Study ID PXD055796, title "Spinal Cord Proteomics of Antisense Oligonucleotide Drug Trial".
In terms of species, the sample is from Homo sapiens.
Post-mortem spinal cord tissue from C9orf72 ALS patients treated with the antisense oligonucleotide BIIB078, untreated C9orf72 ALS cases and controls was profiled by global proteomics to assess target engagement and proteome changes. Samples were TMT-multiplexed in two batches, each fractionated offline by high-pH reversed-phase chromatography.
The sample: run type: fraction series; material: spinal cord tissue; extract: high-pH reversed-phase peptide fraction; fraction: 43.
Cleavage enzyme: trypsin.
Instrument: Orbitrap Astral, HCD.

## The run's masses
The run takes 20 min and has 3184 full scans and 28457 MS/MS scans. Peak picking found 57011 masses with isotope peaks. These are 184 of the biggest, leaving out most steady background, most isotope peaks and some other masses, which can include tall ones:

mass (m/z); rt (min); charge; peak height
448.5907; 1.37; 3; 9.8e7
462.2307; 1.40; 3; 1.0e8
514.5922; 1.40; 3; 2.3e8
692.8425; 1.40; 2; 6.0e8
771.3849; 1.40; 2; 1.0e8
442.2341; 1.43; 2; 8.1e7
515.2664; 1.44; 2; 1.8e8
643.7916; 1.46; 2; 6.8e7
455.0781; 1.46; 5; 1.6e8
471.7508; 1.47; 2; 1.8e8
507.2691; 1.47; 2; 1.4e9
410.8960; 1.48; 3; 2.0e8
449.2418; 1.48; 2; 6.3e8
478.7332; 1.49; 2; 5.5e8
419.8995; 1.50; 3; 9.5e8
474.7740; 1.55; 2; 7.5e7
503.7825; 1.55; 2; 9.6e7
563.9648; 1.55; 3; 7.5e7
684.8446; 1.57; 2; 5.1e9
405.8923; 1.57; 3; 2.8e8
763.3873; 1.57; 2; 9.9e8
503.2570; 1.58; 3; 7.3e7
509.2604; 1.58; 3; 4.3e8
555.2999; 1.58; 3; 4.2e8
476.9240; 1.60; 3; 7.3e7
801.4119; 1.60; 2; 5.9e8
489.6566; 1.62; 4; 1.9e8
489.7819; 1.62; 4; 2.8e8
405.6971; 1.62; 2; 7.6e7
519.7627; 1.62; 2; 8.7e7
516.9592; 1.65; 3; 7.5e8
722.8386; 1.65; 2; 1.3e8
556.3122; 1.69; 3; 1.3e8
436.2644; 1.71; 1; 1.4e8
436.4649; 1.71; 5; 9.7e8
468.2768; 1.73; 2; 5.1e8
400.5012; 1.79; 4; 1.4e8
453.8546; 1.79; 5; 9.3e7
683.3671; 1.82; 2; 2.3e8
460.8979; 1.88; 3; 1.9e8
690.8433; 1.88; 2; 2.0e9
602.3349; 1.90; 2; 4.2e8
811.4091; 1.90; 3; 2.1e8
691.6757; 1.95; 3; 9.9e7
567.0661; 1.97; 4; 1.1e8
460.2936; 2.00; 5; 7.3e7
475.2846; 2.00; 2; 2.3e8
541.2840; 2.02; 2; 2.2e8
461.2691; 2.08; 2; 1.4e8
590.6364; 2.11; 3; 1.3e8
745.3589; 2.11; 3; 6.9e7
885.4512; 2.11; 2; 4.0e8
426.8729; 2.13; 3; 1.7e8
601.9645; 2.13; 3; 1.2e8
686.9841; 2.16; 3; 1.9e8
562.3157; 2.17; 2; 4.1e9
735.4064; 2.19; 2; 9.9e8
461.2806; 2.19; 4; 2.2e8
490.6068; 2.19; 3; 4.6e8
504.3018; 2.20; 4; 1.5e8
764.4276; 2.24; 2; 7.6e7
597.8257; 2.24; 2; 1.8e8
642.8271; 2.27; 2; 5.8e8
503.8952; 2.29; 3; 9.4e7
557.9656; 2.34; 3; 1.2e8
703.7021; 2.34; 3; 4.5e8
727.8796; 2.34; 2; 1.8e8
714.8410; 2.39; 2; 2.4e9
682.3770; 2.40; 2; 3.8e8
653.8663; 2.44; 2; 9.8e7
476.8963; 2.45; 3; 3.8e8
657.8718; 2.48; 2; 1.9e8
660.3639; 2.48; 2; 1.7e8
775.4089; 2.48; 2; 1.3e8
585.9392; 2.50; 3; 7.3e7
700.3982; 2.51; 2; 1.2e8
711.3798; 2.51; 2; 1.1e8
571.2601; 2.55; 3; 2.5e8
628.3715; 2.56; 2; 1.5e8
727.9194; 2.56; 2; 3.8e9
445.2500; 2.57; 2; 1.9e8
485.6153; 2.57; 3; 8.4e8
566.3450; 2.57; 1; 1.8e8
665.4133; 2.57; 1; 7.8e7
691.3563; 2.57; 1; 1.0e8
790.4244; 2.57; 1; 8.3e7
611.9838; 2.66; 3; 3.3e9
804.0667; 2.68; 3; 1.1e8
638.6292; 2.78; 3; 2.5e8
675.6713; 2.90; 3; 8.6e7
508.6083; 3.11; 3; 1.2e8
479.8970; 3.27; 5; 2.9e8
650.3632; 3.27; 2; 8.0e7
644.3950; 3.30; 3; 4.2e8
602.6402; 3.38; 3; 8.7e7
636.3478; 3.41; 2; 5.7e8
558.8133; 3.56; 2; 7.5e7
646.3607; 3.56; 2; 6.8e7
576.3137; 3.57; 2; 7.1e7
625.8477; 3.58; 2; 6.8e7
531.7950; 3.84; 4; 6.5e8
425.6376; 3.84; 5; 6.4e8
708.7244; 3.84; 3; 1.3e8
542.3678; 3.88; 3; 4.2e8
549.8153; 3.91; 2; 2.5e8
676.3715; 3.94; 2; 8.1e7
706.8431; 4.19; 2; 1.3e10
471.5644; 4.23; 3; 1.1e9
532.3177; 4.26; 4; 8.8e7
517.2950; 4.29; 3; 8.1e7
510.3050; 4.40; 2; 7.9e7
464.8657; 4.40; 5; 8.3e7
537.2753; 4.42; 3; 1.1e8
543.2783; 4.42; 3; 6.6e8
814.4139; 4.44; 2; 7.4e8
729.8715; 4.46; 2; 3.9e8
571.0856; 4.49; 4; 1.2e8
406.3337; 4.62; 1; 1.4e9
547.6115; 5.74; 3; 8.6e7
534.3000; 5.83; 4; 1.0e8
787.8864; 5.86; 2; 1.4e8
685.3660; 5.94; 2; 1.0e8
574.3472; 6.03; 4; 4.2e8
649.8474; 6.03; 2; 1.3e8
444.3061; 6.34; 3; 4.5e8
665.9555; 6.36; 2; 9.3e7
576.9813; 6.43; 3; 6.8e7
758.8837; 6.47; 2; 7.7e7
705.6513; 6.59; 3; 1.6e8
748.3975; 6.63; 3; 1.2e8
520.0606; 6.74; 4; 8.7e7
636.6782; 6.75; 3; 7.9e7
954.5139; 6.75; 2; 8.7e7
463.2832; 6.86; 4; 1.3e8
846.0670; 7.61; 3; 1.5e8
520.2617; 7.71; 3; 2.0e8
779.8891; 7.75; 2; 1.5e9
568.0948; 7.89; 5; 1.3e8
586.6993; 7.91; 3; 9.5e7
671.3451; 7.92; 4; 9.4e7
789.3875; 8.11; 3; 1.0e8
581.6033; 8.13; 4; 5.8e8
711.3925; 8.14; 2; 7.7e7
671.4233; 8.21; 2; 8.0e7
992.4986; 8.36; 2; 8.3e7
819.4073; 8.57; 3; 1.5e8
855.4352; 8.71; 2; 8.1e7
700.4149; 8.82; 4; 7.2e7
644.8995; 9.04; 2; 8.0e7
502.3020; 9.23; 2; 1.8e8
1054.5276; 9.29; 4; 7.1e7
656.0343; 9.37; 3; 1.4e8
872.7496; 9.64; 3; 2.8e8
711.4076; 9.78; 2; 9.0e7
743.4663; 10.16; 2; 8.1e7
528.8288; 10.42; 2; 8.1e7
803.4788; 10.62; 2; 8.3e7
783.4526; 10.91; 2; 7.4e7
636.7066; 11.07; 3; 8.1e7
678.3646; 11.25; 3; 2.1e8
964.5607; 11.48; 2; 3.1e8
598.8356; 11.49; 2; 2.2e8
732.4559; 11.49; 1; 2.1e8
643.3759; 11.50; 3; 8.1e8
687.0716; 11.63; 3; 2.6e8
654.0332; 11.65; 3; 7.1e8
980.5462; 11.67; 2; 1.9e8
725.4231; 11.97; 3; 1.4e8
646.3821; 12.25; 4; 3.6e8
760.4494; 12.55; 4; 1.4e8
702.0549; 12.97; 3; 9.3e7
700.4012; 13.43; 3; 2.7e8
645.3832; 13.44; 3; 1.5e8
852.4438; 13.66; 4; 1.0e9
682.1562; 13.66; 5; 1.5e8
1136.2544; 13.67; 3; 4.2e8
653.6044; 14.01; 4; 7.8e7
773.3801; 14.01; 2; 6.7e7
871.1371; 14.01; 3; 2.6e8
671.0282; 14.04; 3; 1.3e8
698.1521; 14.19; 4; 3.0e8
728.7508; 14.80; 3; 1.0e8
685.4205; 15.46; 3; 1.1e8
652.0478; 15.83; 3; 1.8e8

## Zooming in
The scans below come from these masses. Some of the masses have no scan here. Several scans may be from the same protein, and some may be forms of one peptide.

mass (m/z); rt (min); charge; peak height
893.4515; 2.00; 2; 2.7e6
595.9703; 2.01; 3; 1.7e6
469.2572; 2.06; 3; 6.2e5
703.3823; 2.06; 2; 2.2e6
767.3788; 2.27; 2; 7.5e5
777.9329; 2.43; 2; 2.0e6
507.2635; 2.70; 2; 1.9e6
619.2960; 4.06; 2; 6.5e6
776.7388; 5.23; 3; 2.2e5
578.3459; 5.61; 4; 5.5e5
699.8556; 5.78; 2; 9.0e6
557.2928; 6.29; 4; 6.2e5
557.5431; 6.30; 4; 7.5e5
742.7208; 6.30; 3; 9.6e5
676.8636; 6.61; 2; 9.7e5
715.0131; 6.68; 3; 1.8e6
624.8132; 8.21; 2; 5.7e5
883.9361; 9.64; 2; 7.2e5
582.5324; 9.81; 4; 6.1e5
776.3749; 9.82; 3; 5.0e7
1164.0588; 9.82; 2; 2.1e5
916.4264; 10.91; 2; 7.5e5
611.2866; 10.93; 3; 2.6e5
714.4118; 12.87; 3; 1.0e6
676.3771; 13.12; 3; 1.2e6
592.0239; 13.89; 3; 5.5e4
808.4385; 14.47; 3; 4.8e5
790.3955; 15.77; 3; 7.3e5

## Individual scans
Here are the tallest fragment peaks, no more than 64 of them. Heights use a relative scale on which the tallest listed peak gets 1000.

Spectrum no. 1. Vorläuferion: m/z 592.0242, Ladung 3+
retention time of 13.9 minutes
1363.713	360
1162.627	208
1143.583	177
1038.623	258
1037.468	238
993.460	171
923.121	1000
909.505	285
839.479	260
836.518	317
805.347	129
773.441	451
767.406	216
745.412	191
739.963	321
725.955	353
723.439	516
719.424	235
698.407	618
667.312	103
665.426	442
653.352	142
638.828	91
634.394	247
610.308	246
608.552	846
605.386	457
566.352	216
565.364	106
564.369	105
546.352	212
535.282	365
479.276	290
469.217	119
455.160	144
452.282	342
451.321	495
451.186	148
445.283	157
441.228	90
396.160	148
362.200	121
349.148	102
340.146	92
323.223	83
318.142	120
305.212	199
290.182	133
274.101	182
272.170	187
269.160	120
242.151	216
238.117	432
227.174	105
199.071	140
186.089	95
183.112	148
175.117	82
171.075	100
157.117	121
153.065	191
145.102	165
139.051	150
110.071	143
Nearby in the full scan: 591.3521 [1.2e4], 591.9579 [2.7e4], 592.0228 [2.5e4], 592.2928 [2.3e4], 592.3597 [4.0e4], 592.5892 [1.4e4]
Best hit: [+304.2071]-FLSAIVSSVDK[+304.2071]
Chance of being right: 0.95
Source protein: Ras GTPase-activating-like protein IQGAP1 (IQGAP1, P46940)
Fragment assignments:
- 451.321: y1
- 566.352: y2
- 665.426: y3
- 839.479: y5
- 452.282: b1
- 565.364: b2
- 723.439: b4
- 836.518: b5
- 634.394: b3-H2O

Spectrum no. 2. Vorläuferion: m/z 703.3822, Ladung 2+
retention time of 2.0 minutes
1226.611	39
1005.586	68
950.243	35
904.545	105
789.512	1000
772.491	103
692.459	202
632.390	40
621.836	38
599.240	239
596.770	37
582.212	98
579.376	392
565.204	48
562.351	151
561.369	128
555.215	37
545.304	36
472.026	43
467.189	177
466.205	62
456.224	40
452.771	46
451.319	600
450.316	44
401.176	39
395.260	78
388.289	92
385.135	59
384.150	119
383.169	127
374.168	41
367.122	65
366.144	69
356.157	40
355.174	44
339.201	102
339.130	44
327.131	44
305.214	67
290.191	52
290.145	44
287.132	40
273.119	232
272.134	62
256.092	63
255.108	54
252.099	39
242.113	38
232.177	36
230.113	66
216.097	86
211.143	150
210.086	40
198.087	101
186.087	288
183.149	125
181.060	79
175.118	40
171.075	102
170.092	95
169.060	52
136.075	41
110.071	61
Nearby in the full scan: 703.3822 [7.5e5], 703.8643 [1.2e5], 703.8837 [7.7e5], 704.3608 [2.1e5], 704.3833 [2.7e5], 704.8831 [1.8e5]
Best hit: QSGQTDPLQK[+304.2071]
Chance of being right: 0.99
Source protein: Ras GTPase-activating-like protein IQGAP1 (IQGAP1, P46940)
Fragment assignments:
- 451.319: y1
- 579.376: y2
- 692.459: y3
- 789.512: y4
- 904.545: y5
- 452.771: y5(2+)
- 1005.586: y6
- 216.097: b2
- 273.119: b3
- 401.176: b4
- 561.369: y2-H2O
- 562.351: y2-NH3
- 772.491: y4-NH3
- 198.087: b2-H2O
- 255.108: b3-H2O
- 256.092: b3-NH3
- 383.169: b4-H2O
- 384.150: b4-NH3
- 599.240: b6-H2O
- 183.149: int PL-CO
- 186.087: int GQ
- 211.143: int PL
- 230.113: int QT
- 287.132: int GQT
- 339.201: int PLQ
- 374.168: int SGQT
- 305.214: whole tag

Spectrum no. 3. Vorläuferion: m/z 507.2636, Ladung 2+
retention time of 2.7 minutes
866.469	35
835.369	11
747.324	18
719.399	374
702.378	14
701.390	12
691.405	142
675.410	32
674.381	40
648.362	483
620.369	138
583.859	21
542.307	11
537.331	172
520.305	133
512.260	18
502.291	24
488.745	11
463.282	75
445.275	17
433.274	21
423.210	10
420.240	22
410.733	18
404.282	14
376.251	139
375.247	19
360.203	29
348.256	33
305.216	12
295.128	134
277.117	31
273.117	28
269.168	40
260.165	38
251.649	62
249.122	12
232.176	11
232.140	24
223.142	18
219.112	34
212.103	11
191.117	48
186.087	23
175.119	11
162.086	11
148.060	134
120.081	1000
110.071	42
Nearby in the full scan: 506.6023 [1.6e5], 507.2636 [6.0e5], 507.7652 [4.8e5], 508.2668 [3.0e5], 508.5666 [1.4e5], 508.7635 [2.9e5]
Best hit: [+304.2071]-ASGQAFE
Chance of being right: 0.99
Source protein: Stathmin (STMN1, P16949) (or a close relative)
Fragment assignments:
- 148.060: y1
- 295.128: y2
- 376.251: b1
- 463.282: b2
- 520.305: b3
- 648.362: b4
- 719.399: b5
- 866.469: b6
- 277.117: y2-H2O
- 445.275: b2-H2O
- 502.291: b3-H2O
- 701.390: b5-H2O
- 702.378: b5-NH3
- 348.256: a1
- 620.369: a4
- 691.405: a5
- 186.087: int GQ
- 191.117: int AF-CO
- 219.112: int AF
- 273.117: int SGQ
- 120.081: imm F
- 305.216: whole tag

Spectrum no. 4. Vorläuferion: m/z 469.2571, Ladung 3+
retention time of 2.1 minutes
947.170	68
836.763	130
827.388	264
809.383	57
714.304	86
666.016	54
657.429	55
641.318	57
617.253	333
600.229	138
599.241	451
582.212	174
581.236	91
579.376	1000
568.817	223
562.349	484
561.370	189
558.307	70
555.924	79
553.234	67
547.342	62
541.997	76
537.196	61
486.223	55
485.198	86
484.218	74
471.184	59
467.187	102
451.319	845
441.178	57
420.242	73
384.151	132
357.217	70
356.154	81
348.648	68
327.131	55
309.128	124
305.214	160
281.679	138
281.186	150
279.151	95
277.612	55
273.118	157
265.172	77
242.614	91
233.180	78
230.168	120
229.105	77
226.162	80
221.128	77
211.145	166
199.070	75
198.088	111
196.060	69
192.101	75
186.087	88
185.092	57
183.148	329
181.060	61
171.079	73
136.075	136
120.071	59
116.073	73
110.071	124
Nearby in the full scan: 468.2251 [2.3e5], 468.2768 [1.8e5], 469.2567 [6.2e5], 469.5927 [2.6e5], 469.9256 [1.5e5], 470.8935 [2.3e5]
The same neutral mass as scan 2, in a different charge state and at about the same time. Shared peaks include that scan's b3, y1 and y2.
Best hit: QSGQTDPLQK[+304.2071]
Chance of being right: 0.99
Source protein: Ras GTPase-activating-like protein IQGAP1 (IQGAP1, P46940)
Fragment assignments:
- 451.319: y1
- 226.162: y1(2+)
- 579.376: y2
- 273.118: b3
- 617.253: b6
- 714.304: b7
- 827.388: b8
- 561.370: y2-H2O
- 562.349: y2-NH3
- 281.679: y2-NH3(2+)
- 198.088: b2-H2O
- 199.070: b2-NH3
- 384.151: b4-NH3
- 484.218: b5-H2O
- 485.198: b5-NH3
- 599.241: b6-H2O
- 600.229: b6-NH3
- 809.383: b8-H2O
- 183.148: int PL-CO
- 186.087: int GQ
- 211.145: int PL
- 305.214: whole tag

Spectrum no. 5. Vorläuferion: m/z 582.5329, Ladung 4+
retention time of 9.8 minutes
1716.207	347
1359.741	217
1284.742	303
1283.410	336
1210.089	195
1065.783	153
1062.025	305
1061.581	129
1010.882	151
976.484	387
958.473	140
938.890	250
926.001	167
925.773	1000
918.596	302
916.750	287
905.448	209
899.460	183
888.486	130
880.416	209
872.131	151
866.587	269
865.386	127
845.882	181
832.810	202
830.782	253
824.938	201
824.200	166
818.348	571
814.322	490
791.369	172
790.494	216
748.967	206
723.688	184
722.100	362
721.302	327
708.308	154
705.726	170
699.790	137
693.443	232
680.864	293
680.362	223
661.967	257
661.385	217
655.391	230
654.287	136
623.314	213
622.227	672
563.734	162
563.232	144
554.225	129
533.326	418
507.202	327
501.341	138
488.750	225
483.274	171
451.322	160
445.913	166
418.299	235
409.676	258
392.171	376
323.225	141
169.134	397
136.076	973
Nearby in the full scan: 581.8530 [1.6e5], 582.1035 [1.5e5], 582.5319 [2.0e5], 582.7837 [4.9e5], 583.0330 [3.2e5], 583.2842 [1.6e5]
Best hit: [+304.2071]-LDQEDALLGSYPVDDGC[+57.0215]R
Chance of being right: 0.99
Source protein: Tubulin-folding cofactor B (TBCB, Q99426)
Fragment assignments:
- 392.171: y3
- 507.202: y4
- 622.227: y5
- 721.302: y6
- 818.348: y7
- 409.676: y7(2+)
- 563.232: y10(2+)
- 418.299: b1
- 533.326: b2
- 661.385: b3
- 905.448: b5
- 976.484: b6
- 554.225: y10-H2O(2+)
- 958.473: b6-H2O
- 136.076: imm Y
- 563.734: y10(2+) M+1

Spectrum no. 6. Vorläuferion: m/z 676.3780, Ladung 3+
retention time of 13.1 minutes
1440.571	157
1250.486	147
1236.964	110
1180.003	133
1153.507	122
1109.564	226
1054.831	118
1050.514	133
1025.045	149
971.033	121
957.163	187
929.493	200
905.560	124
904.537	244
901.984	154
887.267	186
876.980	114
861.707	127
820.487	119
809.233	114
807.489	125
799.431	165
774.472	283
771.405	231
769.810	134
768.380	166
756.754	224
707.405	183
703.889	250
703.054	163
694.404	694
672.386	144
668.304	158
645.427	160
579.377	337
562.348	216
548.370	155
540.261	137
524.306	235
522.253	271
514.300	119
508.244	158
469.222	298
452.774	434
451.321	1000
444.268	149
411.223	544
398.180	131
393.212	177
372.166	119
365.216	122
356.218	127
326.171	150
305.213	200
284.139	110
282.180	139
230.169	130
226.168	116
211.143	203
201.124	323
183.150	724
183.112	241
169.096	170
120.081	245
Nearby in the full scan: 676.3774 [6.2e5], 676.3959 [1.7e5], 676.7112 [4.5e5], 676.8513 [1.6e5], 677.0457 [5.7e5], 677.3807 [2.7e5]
Best hit: EVEPALELLEPIDQK[+304.2071]
Chance of being right: 0.90
Source protein: Rab GDP dissociation inhibitor alpha (GDI1, P31150)
Fragment assignments:
- 451.321: y1
- 226.168: y1(2+)
- 579.377: y2
- 694.404: y3
- 807.489: y4
- 904.537: y5
- 452.774: y5(2+)
- 768.380: b7
- 562.348: y2-NH3
- 444.268: y5-NH3(2+)
- 508.244: b5-H2O
- 201.124: a2
- 282.180: int PAL
- 326.171: int VEP
- 356.218: int LEL
- 411.223: int EPAL
- 524.306: int PALEL
- 305.213: whole tag

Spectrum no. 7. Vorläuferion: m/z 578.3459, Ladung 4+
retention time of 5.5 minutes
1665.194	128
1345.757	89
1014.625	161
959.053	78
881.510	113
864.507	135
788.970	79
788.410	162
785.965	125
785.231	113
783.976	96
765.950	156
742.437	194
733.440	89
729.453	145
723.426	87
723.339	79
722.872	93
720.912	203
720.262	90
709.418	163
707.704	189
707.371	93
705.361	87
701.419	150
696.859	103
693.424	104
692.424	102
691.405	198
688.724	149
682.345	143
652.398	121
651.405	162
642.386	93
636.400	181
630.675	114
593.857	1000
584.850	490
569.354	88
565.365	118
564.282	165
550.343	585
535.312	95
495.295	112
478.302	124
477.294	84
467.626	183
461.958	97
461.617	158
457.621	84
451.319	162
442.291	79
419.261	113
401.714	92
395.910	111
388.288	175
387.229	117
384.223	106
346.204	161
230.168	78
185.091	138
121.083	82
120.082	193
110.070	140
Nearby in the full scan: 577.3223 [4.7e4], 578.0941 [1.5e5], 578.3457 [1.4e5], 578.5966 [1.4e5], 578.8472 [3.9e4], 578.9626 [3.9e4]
Best hit: [+304.2071]-K[+304.2071]FTNSLTTVGSNK[+304.2071] with an M+1 precursor
Chance of being right: 0.99
Source protein: Protein NOXP20 (FAM114A1, Q8IWE2)
Fragment assignments:
- 451.319: y1
- 565.365: y2
- 652.398: y3
- 709.418: y4
- 550.343: b4(2+)
- 593.857: b5(2+)
- 691.405: y4-H2O
- 346.204: y4-H2O(2+)
- 584.850: b5-H2O(2+)
- 742.437: b8-H2O(2+)
- 864.507: b11-NH3(2+)
- 120.082: imm F

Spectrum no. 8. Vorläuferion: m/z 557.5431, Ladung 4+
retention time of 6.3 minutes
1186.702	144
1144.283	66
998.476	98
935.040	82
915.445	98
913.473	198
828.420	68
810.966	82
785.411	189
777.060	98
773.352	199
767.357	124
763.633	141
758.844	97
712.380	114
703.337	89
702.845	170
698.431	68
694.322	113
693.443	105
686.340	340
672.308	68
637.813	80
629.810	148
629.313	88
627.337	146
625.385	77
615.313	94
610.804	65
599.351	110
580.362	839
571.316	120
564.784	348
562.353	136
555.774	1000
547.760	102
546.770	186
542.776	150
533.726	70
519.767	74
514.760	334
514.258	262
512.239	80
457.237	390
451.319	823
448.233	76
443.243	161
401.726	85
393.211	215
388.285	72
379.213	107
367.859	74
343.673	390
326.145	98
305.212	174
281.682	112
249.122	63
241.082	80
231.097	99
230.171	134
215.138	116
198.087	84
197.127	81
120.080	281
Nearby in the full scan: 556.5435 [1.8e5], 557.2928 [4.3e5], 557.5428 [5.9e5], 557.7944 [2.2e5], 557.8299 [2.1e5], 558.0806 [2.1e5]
Best hit: [+304.2071]-EHDVQNTFEELEK[+304.2071] with an M+1 precursor
Chance of being right: 0.99
Source protein: 3-oxoacyl-[acyl-carrier-protein] reductase (CBR4, Q8N4T8)
Fragment assignments:
- 451.319: y1
- 580.362: y2
- 693.443: y3
- 828.420: y11(2+)
- 571.316: b2
- 686.340: b3
- 343.673: b3(2+)
- 785.411: b4
- 393.211: b4(2+)
- 913.473: b5
- 457.237: b5(2+)
- 514.258: b6(2+)
- 564.784: b7(2+)
- 702.845: b9(2+)
- 767.357: b10(2+)
- 562.353: y2-H2O
- 281.682: y2-H2O(2+)
- 712.380: y9-H2O(2+)
- 448.233: b5-H2O(2+)
- 555.774: b7-H2O(2+)
- 629.313: b8-H2O(2+)
- 629.810: b8-NH3(2+)
- 694.322: b9-NH3(2+)
- 758.844: b10-NH3(2+)
- 249.122: int TF
- 120.080: imm F
- 305.212: whole tag
- 514.760: b6(2+) M+1

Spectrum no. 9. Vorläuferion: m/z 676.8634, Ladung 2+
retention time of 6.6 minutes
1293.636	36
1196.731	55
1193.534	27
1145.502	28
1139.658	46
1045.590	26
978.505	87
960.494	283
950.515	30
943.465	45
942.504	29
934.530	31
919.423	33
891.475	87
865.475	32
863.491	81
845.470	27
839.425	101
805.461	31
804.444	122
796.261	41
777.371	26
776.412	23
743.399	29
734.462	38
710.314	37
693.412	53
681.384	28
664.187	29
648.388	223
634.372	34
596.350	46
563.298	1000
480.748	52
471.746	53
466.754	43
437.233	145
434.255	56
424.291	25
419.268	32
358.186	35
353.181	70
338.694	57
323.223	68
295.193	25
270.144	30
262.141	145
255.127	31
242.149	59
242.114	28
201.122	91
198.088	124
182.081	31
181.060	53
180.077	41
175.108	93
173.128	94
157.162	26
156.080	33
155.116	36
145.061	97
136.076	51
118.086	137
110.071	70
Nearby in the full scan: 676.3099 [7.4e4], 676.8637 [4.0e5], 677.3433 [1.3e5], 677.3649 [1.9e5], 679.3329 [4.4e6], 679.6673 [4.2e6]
Best hit: [+304.2071]-EEIQSSISGV
Chance of being right: 0.99
Source protein: Ras GTPase-activating-like protein IQGAP1 (IQGAP1, P46940)
Fragment assignments:
- 118.086: y1
- 175.108: y2
- 262.141: y3
- 434.255: b1
- 563.298: b2
- 804.444: b4
- 891.475: b5
- 978.505: b6
- 960.494: b6-H2O
- 648.388: a3
- 950.515: a6
- 145.061: int SG
- 173.128: int SI-CO
- 201.122: int SI
- 242.149: int IQ

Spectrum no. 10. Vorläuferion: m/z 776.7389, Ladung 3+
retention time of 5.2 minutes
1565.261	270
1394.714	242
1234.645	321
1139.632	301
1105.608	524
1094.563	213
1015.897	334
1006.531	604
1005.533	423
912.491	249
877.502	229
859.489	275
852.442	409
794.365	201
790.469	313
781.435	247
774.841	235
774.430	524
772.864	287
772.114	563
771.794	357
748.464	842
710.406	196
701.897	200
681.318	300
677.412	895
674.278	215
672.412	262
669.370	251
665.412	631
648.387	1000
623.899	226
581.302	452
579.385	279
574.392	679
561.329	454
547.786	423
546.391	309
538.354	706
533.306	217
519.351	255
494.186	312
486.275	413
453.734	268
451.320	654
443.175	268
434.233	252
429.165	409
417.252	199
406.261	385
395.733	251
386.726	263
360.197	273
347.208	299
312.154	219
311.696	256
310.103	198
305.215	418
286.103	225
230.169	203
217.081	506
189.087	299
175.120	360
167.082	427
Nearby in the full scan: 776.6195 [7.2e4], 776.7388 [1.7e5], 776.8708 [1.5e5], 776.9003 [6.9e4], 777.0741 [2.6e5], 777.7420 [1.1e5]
Best hit: [+304.2071]-VGLSESEVEPSEENSK[+304.2071]
Chance of being right: 0.99
Source protein: Cell growth regulator with RING finger domain protein 1 (CGRRF1, Q99675)
Fragment assignments:
- 451.320: y1
- 538.354: y2
- 781.435: y4
- 1094.563: y7
- 547.786: y7(2+)
- 574.392: b3
- 790.469: b5
- 877.502: b6
- 1006.531: b7
- 1105.608: b8
- 1234.645: b9
- 859.489: b6-H2O
- 546.391: a3
- 443.175: int EPSE
- 305.215: whole tag

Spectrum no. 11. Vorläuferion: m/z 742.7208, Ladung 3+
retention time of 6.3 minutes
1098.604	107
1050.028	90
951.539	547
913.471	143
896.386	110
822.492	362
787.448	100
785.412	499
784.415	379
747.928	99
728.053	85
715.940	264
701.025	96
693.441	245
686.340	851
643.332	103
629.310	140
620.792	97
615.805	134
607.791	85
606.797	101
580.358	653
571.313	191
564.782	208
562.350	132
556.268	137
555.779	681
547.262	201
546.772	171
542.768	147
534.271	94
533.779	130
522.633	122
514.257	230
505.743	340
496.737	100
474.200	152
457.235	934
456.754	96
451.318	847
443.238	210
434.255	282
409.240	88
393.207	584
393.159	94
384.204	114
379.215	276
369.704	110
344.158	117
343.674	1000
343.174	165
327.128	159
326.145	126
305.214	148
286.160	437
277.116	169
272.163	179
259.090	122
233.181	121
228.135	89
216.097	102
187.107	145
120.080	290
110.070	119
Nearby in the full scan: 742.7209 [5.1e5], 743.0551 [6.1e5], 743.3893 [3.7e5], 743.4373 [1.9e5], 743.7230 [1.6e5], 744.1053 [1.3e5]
Best hit: [+304.2071]-EHDVQNTFEELEK[+304.2071]
Chance of being right: 0.99
Source protein: 3-oxoacyl-[acyl-carrier-protein] reductase (CBR4, Q8N4T8)
Fragment assignments:
- 451.318: y1
- 580.358: y2
- 693.441: y3
- 822.492: y4
- 951.539: y5
- 1098.604: y6
- 434.255: b1
- 571.313: b2
- 286.160: b2(2+)
- 686.340: b3
- 343.674: b3(2+)
- 785.412: b4
- 393.207: b4(2+)
- 913.471: b5
- 457.235: b5(2+)
- 514.257: b6(2+)
- 564.782: b7(2+)
- 562.350: y2-H2O
- 384.204: b4-H2O(2+)
- 505.743: b6-NH3(2+)
- 555.779: b7-H2O(2+)
- 556.268: b7-NH3(2+)
- 629.310: b8-H2O(2+)
- 216.097: int NT
- 228.135: int VQ
- 259.090: int EE
- 277.116: int FE
- 110.070: imm H
- 120.080: imm F
- 305.214: whole tag

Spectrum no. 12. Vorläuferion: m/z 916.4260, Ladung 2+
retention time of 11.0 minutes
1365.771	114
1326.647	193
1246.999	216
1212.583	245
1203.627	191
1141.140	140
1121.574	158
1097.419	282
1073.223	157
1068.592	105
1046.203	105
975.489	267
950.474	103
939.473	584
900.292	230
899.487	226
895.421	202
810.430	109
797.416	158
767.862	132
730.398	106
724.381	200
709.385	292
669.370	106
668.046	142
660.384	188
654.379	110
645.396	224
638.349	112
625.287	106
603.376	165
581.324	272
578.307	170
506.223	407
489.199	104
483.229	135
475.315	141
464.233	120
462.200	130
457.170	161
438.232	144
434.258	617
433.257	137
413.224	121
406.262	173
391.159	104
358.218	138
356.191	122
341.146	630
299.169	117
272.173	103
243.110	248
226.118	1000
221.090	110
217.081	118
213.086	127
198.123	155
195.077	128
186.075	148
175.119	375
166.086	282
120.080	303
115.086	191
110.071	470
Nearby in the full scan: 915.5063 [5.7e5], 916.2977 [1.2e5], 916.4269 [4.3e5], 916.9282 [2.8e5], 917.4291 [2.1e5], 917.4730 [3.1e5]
Best hit: [+304.2071]-EFGATEC[+57.0215]INPQDF
Chance of being right: 0.99
Source protein: Alcohol dehydrogenase class-3 (ADH5, P11766)
Fragment assignments:
- 166.086: y1
- 506.223: y4
- 434.258: b1
- 581.324: b2
- 638.349: b3
- 709.385: b4
- 810.430: b5
- 939.473: b6
- 1212.583: b8
- 1326.647: b9
- 391.159: y3-H2O
- 489.199: y4-NH3
- 406.262: a1
- 341.146: int PQD
- 120.080: imm F

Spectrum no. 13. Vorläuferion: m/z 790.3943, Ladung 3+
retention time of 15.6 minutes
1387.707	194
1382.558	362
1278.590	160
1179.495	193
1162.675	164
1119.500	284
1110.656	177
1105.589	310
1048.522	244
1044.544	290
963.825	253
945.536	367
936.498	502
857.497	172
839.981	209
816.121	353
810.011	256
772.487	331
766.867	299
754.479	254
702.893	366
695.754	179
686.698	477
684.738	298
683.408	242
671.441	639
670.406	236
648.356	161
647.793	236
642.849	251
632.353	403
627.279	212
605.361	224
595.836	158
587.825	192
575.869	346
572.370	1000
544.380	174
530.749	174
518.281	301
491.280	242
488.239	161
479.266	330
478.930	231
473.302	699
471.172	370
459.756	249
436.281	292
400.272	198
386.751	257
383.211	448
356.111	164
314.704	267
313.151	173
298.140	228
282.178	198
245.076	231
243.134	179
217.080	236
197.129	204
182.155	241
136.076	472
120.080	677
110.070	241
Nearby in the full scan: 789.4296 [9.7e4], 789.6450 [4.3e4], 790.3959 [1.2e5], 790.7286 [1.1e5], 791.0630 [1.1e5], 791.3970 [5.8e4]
Best hit: [+304.2071]-PAVVTVGDFPEEDYGLDEI
Chance of being right: 0.90
Source protein: Tubulin-folding cofactor B (TBCB, Q99426)
Fragment assignments:
- 1179.495: y10
- 473.302: b2
- 572.370: b3
- 671.441: b4
- 772.487: b5
- 243.134: y2-H2O
- 754.479: b5-H2O
- 544.380: a3
- 471.172: int PEED
- 120.080: imm F
- 136.076: imm Y

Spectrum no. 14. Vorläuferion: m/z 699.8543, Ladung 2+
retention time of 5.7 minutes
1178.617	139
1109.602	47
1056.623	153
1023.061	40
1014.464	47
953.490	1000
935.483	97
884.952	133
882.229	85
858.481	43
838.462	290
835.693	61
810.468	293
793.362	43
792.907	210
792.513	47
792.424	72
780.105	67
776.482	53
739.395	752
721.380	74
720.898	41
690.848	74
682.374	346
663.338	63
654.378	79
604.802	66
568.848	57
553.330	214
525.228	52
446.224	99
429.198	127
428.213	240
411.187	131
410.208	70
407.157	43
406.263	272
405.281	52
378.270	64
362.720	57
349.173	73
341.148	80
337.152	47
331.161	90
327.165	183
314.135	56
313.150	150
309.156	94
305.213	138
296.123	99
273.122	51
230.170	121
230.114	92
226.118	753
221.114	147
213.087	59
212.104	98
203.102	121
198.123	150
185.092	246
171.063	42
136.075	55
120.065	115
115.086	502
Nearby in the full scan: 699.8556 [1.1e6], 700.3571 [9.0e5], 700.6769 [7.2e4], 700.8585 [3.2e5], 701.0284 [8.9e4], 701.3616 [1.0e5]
Best hit: [+304.2071]-TFEGVDPQTT
Chance of being right: 0.99
Source protein: Rab GDP dissociation inhibitor alpha (GDI1, P31150)
Fragment assignments:
- 120.065: y1
- 221.114: y2
- 349.173: y3
- 446.224: y4
- 406.263: b1
- 553.330: b2
- 682.374: b3
- 739.395: b4
- 838.462: b5
- 953.490: b6
- 203.102: y2-H2O
- 331.161: y3-H2O
- 428.213: y4-H2O
- 429.198: y4-NH3
- 721.380: b4-H2O
- 935.483: b6-H2O
- 378.270: a1
- 654.378: a3
- 810.468: a5
- 690.848: prec-H2O(2+)
- 185.092: int DP-CO
- 198.123: int PQ-CO
- 212.104: int QT-H2O
- 213.087: int DP
- 226.118: int PQ
- 230.114: int QT
- 309.156: int PQT-H2O
- 327.165: int PQT
- 341.148: int DPQ
- 305.213: whole tag

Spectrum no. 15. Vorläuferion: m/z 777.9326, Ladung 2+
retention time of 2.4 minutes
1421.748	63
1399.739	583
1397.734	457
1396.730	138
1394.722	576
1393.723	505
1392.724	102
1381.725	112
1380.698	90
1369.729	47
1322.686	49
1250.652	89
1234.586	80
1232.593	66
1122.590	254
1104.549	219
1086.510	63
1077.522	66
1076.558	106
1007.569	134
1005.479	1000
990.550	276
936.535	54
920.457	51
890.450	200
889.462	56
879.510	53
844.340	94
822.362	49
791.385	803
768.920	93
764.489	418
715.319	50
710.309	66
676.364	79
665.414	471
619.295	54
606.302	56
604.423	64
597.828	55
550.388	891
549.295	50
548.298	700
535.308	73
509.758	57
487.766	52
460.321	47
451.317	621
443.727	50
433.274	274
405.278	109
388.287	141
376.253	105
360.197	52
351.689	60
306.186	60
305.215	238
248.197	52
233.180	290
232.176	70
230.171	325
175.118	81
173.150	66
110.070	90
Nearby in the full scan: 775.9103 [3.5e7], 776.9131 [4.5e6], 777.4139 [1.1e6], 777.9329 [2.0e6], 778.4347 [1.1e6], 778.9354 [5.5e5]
Best hit: [+304.2071]-QDQDVDVK[+304.2071]
Chance of being right: 0.99
Source protein: Serine/threonine-protein phosphatase 2A 65 kDa regulatory subunit A alpha isoform (PPP2R1A, P30153)
Fragment assignments:
- 451.317: y1
- 550.388: y2
- 665.414: y3
- 764.489: y4
- 879.510: y5
- 1007.569: y6
- 1122.590: y7
- 433.274: b1
- 548.298: b2
- 676.364: b3
- 791.385: b4
- 890.450: b5
- 1005.479: b6
- 1104.549: b7
- 990.550: y6-NH3
- 405.278: a1
- 1076.558: a7
- 768.920: prec-H2O(2+)
- 305.215: whole tag

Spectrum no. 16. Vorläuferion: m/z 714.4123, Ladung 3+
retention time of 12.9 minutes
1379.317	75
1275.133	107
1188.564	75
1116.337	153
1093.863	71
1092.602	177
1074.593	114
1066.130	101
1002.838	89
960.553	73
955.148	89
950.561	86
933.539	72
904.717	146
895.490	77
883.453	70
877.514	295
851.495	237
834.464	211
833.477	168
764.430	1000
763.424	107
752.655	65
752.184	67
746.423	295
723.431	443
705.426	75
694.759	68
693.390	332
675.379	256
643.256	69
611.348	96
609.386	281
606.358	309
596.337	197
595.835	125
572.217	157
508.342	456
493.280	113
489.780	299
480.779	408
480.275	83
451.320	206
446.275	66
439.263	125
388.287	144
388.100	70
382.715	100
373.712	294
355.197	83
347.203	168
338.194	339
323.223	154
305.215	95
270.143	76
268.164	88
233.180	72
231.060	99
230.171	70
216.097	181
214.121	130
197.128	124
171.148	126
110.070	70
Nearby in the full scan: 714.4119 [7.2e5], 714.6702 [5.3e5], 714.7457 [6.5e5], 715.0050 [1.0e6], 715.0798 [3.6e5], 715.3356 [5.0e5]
Best hit: [+304.2071]-GMLSAITNVVQNTGK[+304.2071]
Chance of being right: 0.99
Source protein: Protein NOXP20 (FAM114A1, Q8IWE2)
Fragment assignments:
- 451.320: y1
- 508.342: y2
- 609.386: y3
- 723.431: y4
- 851.495: y5
- 950.561: y6
- 493.280: b2
- 606.358: b3
- 693.390: b4
- 764.430: b5
- 877.514: b6
- 1092.602: b8
- 705.426: y4-H2O
- 833.477: y5-H2O
- 834.464: y5-NH3
- 933.539: y6-NH3
- 675.379: b4-H2O
- 746.423: b5-H2O
- 960.553: b7-H2O
- 1074.593: b8-H2O
- 214.121: int NV
- 216.097: int TN
- 305.215: whole tag

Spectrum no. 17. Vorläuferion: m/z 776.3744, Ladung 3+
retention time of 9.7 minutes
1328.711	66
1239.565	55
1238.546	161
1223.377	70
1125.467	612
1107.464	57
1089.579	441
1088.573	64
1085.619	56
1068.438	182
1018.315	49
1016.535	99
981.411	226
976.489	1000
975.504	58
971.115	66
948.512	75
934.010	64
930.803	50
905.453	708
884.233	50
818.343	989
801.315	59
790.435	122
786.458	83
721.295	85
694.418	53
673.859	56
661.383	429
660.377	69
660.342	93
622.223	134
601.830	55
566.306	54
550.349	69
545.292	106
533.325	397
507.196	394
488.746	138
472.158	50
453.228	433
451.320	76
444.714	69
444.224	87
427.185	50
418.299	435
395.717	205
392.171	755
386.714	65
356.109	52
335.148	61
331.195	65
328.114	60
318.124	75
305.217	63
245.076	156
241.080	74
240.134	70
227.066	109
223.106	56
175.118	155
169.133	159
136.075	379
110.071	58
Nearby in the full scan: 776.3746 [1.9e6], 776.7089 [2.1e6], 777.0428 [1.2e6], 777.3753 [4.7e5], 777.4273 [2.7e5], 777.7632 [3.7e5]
Same neutral mass as scan 5, at another charge and at about the same time. Recurring here: scan 5's b3, b5, b6, y3, y4, y5, y6 and y7.
Best hit: [+304.2071]-LDQEDALLGSYPVDDGC[+57.0215]R
Chance of being right: 0.99
Source protein: Tubulin-folding cofactor B (TBCB, Q99426)
Fragment assignments:
- 175.118: y1
- 335.148: y2
- 392.171: y3
- 507.196: y4
- 622.223: y5
- 721.295: y6
- 818.343: y7
- 981.411: y8
- 1068.438: y9
- 1125.467: y10
- 1238.546: y11
- 418.299: b1
- 533.325: b2
- 661.383: b3
- 790.435: b4
- 905.453: b5
- 976.489: b6
- 1089.579: b7
- 318.124: y2-NH3
- 801.315: y7-NH3
- 1107.464: y10-H2O
- 1328.711: b10-H2O
- 227.066: int ED-H2O
- 245.076: int ED
- 427.185: int PVDD
- 136.075: imm Y

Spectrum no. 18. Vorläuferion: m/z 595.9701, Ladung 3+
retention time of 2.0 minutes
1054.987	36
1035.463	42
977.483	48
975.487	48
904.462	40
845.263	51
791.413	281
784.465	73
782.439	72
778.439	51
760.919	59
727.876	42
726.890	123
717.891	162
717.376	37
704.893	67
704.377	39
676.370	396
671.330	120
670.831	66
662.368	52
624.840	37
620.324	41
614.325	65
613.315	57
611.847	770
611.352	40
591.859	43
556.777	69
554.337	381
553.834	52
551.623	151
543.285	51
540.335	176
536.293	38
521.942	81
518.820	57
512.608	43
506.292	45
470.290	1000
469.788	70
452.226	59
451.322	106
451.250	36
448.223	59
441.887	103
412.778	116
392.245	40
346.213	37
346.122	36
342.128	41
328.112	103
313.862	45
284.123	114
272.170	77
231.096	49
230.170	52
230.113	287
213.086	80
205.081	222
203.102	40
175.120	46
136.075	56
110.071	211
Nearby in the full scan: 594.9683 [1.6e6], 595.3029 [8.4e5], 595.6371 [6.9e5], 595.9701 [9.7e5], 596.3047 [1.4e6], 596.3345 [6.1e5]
Best hit: [+304.2071]-SK[+304.2071]DPADETEAD
Chance of being right: 0.99
Source protein: Stathmin (STMN1, P16949)
Fragment assignments:
- 205.081: y2
- 392.245: b1
- 412.778: b2(2+)
- 470.290: b3(2+)
- 518.820: b4(2+)
- 554.337: b5(2+)
- 611.847: b6(2+)
- 676.370: b7(2+)
- 726.890: b8(2+)
- 791.413: b9(2+)
- 717.891: b8-H2O(2+)
- 203.102: int ET-CO
- 213.086: int DP
- 231.096: int ET
- 284.123: int DPA
- 328.112: int DET-H2O
- 346.122: int DET

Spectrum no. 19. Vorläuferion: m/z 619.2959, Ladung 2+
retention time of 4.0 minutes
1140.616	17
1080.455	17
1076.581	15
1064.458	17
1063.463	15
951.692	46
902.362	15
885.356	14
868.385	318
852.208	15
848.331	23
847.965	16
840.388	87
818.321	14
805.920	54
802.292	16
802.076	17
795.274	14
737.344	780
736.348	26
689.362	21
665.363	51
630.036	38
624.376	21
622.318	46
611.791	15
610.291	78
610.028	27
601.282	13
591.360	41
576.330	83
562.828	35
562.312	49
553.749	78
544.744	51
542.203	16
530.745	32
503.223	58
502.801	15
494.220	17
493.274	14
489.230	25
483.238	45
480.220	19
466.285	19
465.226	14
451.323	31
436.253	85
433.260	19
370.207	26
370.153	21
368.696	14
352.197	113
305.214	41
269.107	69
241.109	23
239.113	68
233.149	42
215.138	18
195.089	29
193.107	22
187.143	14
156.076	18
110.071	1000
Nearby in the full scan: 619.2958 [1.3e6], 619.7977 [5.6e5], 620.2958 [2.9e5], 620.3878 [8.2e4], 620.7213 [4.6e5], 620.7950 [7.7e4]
Best hit: [+304.2071]-MGEDMHTI
Chance of being right: 0.99
Source protein: Calpain-2 catalytic subunit (CAPN2, P17655)
Fragment assignments:
- 233.149: y2
- 370.207: y3
- 436.253: b1
- 493.274: b2
- 622.318: b3
- 737.344: b4
- 868.385: b5
- 503.223: b6(2+)
- 553.749: b7(2+)
- 215.138: y2-H2O
- 352.197: y3-H2O
- 483.238: y4-H2O
- 494.220: b6-H2O(2+)
- 544.744: b7-H2O(2+)
- 840.388: a5
- 610.291: prec-H2O(2+)
- 239.113: int HT
- 241.109: int MH-CO
- 269.107: int MH
- 370.153: int MHT
- 110.071: imm H
- 305.214: whole tag

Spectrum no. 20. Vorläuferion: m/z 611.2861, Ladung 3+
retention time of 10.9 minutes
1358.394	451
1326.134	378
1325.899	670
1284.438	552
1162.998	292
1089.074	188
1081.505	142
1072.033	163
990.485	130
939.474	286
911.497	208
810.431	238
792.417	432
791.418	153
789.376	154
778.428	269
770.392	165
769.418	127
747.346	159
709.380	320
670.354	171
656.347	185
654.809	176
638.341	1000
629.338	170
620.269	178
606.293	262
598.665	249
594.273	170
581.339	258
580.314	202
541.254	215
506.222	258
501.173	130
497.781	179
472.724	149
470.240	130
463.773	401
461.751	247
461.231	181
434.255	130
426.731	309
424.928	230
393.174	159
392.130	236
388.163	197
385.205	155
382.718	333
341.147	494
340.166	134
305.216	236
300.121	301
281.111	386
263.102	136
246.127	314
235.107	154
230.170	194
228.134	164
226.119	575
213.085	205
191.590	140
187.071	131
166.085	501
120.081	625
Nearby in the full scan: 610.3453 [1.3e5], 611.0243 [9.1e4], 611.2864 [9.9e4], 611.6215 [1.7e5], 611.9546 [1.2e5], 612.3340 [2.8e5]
Same neutral mass as scan 12, in a different charge state and at about the same time. The peaks in common include that scan's b1, b3, b4, b5, b6, y1 and y4.
Best hit: [+304.2071]-EFGATEC[+57.0215]INPQDF
Chance of being right: 0.99
Source protein: Alcohol dehydrogenase class-3 (ADH5, P11766)
Fragment assignments:
- 166.085: y1
- 281.111: y2
- 506.222: y4
- 620.269: y5
- 434.255: b1
- 638.341: b3
- 709.380: b4
- 810.431: b5
- 939.474: b6
- 263.102: y2-H2O
- 792.417: b5-H2O
- 388.163: int C[+57.0215]IN
- 120.081: imm F

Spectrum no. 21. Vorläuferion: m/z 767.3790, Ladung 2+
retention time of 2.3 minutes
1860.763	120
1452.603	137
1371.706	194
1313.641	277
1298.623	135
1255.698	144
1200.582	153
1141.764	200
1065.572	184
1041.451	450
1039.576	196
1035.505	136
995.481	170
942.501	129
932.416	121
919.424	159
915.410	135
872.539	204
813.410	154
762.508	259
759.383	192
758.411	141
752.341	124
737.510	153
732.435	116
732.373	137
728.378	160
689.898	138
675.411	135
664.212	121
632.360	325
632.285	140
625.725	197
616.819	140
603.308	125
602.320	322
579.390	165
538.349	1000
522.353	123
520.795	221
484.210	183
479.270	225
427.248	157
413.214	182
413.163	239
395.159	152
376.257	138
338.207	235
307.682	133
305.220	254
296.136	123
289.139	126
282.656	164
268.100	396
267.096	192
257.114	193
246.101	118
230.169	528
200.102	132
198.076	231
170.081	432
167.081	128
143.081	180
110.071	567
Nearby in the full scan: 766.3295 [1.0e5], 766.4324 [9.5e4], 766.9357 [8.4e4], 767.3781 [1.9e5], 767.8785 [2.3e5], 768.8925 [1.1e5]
Best hit: unassigned

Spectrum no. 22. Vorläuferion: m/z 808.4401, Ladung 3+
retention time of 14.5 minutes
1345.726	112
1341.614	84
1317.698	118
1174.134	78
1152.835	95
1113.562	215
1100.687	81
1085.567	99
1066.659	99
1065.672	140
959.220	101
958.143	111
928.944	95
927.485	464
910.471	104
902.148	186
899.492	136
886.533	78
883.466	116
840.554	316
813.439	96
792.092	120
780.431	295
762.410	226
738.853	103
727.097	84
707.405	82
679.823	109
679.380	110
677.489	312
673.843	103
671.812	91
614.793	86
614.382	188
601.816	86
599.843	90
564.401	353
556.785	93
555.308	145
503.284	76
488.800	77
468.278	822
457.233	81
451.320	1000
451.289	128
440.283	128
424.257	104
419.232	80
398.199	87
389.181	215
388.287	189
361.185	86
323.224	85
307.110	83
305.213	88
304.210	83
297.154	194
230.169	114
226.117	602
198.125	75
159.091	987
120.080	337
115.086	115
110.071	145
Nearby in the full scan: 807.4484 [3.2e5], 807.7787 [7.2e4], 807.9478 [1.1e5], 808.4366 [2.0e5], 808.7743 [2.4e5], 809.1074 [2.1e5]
Best hit: [+304.2071]-YPNTFWMNPQYLIK[+304.2071]
Chance of being right: 0.99
Source protein: Calpain-2 catalytic subunit (CAPN2, P17655)
Fragment assignments:
- 451.320: y1
- 564.401: y2
- 677.489: y3
- 840.554: y4
- 1065.672: y6
- 468.278: b1
- 679.380: b3
- 780.431: b4
- 927.485: b5
- 1113.562: b6
- 762.410: b4-H2O
- 910.471: b5-NH3
- 1341.614: b8-NH3
- 440.283: a1
- 899.492: a5
- 1085.567: a6
- 198.125: int PQ-CO
- 226.117: int PQ
- 389.181: int PQY
- 120.080: imm F
- 159.091: imm W
- 305.213: whole tag

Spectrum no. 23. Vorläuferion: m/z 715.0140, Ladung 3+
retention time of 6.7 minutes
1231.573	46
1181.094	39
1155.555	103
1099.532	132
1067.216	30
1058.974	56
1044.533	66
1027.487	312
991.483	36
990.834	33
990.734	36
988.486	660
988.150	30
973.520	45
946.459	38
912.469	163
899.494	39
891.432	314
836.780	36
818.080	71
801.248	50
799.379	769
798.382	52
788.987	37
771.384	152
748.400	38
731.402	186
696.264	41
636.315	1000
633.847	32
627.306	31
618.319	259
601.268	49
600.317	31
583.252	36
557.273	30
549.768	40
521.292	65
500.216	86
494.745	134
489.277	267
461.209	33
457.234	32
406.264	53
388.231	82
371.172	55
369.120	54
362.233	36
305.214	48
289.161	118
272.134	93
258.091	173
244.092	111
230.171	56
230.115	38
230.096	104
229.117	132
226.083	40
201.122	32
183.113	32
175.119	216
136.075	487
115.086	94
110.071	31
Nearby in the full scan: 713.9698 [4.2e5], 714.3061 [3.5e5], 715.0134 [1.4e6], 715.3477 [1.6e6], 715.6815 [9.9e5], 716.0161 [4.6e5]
Best hit: [+304.2071]-TDDYLDQPC[+57.0215]LETVNR
Chance of being right: 0.99
Source protein: Rab GDP dissociation inhibitor alpha (GDI1, P31150)
Fragment assignments:
- 175.119: y1
- 289.161: y2
- 388.231: y3
- 489.277: y4
- 618.319: y5
- 731.402: y6
- 891.432: y7
- 988.486: y8
- 494.745: y8(2+)
- 1231.573: y10
- 406.264: b1
- 521.292: b2
- 636.315: b3
- 799.379: b4
- 912.469: b5
- 1027.487: b6
- 1155.555: b7
- 272.134: y2-NH3
- 549.768: y9-H2O(2+)
- 771.384: a4
- 183.113: int TV-H2O
- 201.122: int TV
- 229.117: int LD
- 230.096: int PC[+57.0215]-CO
- 244.092: int DQ
- 258.091: int PC[+57.0215]
- 371.172: int PC[+57.0215]L
- 500.216: int PC[+57.0215]LE
- 601.268: int PC[+57.0215]LET
- 136.075: imm Y
- 305.214: whole tag

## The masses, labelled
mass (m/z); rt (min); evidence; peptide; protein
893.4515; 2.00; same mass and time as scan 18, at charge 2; [+304.2071]-SK[+304.2071]DPADETEAD; STMN1
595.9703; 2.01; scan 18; [+304.2071]-SK[+304.2071]DPADETEAD; STMN1
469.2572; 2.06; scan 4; QSGQTDPLQK[+304.2071]; IQGAP1
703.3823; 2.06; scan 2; QSGQTDPLQK[+304.2071]; IQGAP1
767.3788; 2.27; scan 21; unassigned; -
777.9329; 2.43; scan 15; [+304.2071]-QDQDVDVK[+304.2071]; PPP2R1A
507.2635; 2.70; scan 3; [+304.2071]-ASGQAFE; STMN1 (or a close relative)
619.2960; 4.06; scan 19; [+304.2071]-MGEDMHTI; CAPN2
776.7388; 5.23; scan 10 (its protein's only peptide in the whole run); [+304.2071]-VGLSESEVEPSEENSK[+304.2071]; CGRRF1 (rests on one peptide)
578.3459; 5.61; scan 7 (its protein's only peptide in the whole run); [+304.2071]-K[+304.2071]FTNSLTTVGSNK[+304.2071] with an M+1 precursor; FAM114A1 (rests on one peptide)
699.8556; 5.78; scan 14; [+304.2071]-TFEGVDPQTT; GDI1
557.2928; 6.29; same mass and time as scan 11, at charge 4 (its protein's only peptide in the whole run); [+304.2071]-EHDVQNTFEELEK[+304.2071]; CBR4 (rests on one peptide)
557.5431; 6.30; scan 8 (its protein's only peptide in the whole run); [+304.2071]-EHDVQNTFEELEK[+304.2071] with an M+1 precursor; CBR4 (rests on one peptide)
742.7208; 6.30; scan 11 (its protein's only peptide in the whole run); [+304.2071]-EHDVQNTFEELEK[+304.2071]; CBR4 (rests on one peptide)
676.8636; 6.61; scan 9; [+304.2071]-EEIQSSISGV; IQGAP1
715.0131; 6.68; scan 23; [+304.2071]-TDDYLDQPC[+57.0215]LETVNR; GDI1
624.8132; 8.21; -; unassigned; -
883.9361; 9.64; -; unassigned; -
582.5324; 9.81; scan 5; [+304.2071]-LDQEDALLGSYPVDDGC[+57.0215]R; TBCB
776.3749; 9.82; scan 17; [+304.2071]-LDQEDALLGSYPVDDGC[+57.0215]R; TBCB
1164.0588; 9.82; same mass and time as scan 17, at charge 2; [+304.2071]-LDQEDALLGSYPVDDGC[+57.0215]R; TBCB
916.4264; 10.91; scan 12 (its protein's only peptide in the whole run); [+304.2071]-EFGATEC[+57.0215]INPQDF; ADH5 (rests on one peptide)
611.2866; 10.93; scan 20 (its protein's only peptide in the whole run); [+304.2071]-EFGATEC[+57.0215]INPQDF; ADH5 (rests on one peptide)
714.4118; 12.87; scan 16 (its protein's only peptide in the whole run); [+304.2071]-GMLSAITNVVQNTGK[+304.2071]; FAM114A1 (rests on one peptide)
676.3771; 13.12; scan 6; EVEPALELLEPIDQK[+304.2071]; GDI1
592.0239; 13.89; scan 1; [+304.2071]-FLSAIVSSVDK[+304.2071]; IQGAP1
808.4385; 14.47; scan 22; [+304.2071]-YPNTFWMNPQYLIK[+304.2071]; CAPN2
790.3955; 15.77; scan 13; [+304.2071]-PAVVTVGDFPEEDYGLDEI; TBCB

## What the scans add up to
- Scans 1, 2, 4 and 9: 3 peptides of Ras GTPase-activating-like protein IQGAP1 (IQGAP1, P46940). These scans cover residues 359-368, 723-732 and 1145-1155 of its 1657 residues.
- Scans 3 and 18: 2 peptides of Stathmin (STMN1, P16949). These scans cover residues 15-21 and 139-149 of its 149 residues. 1 of the peptides could also come from a close relative.
- Scans 5, 13 and 17: 2 peptides of Tubulin-folding cofactor B (TBCB, Q99426). These scans cover residues 67-84 and 226-244 of its 244 residues.
- Scans 6, 14 and 23: 3 peptides of Rab GDP dissociation inhibitor alpha (GDI1, P31150). These scans cover residues 157-166, 194-208 and 365-379 of its 447 residues.
- Scans 7 and 16: 2 peptides of Protein NOXP20 (FAM114A1, Q8IWE2). These scans cover residues 207-221 and 503-515 of its 563 residues.
- Scans 19 and 22: 2 peptides of Calpain-2 catalytic subunit (CAPN2, P17655). These scans cover residues 377-390 and 422-429 of its 700 residues.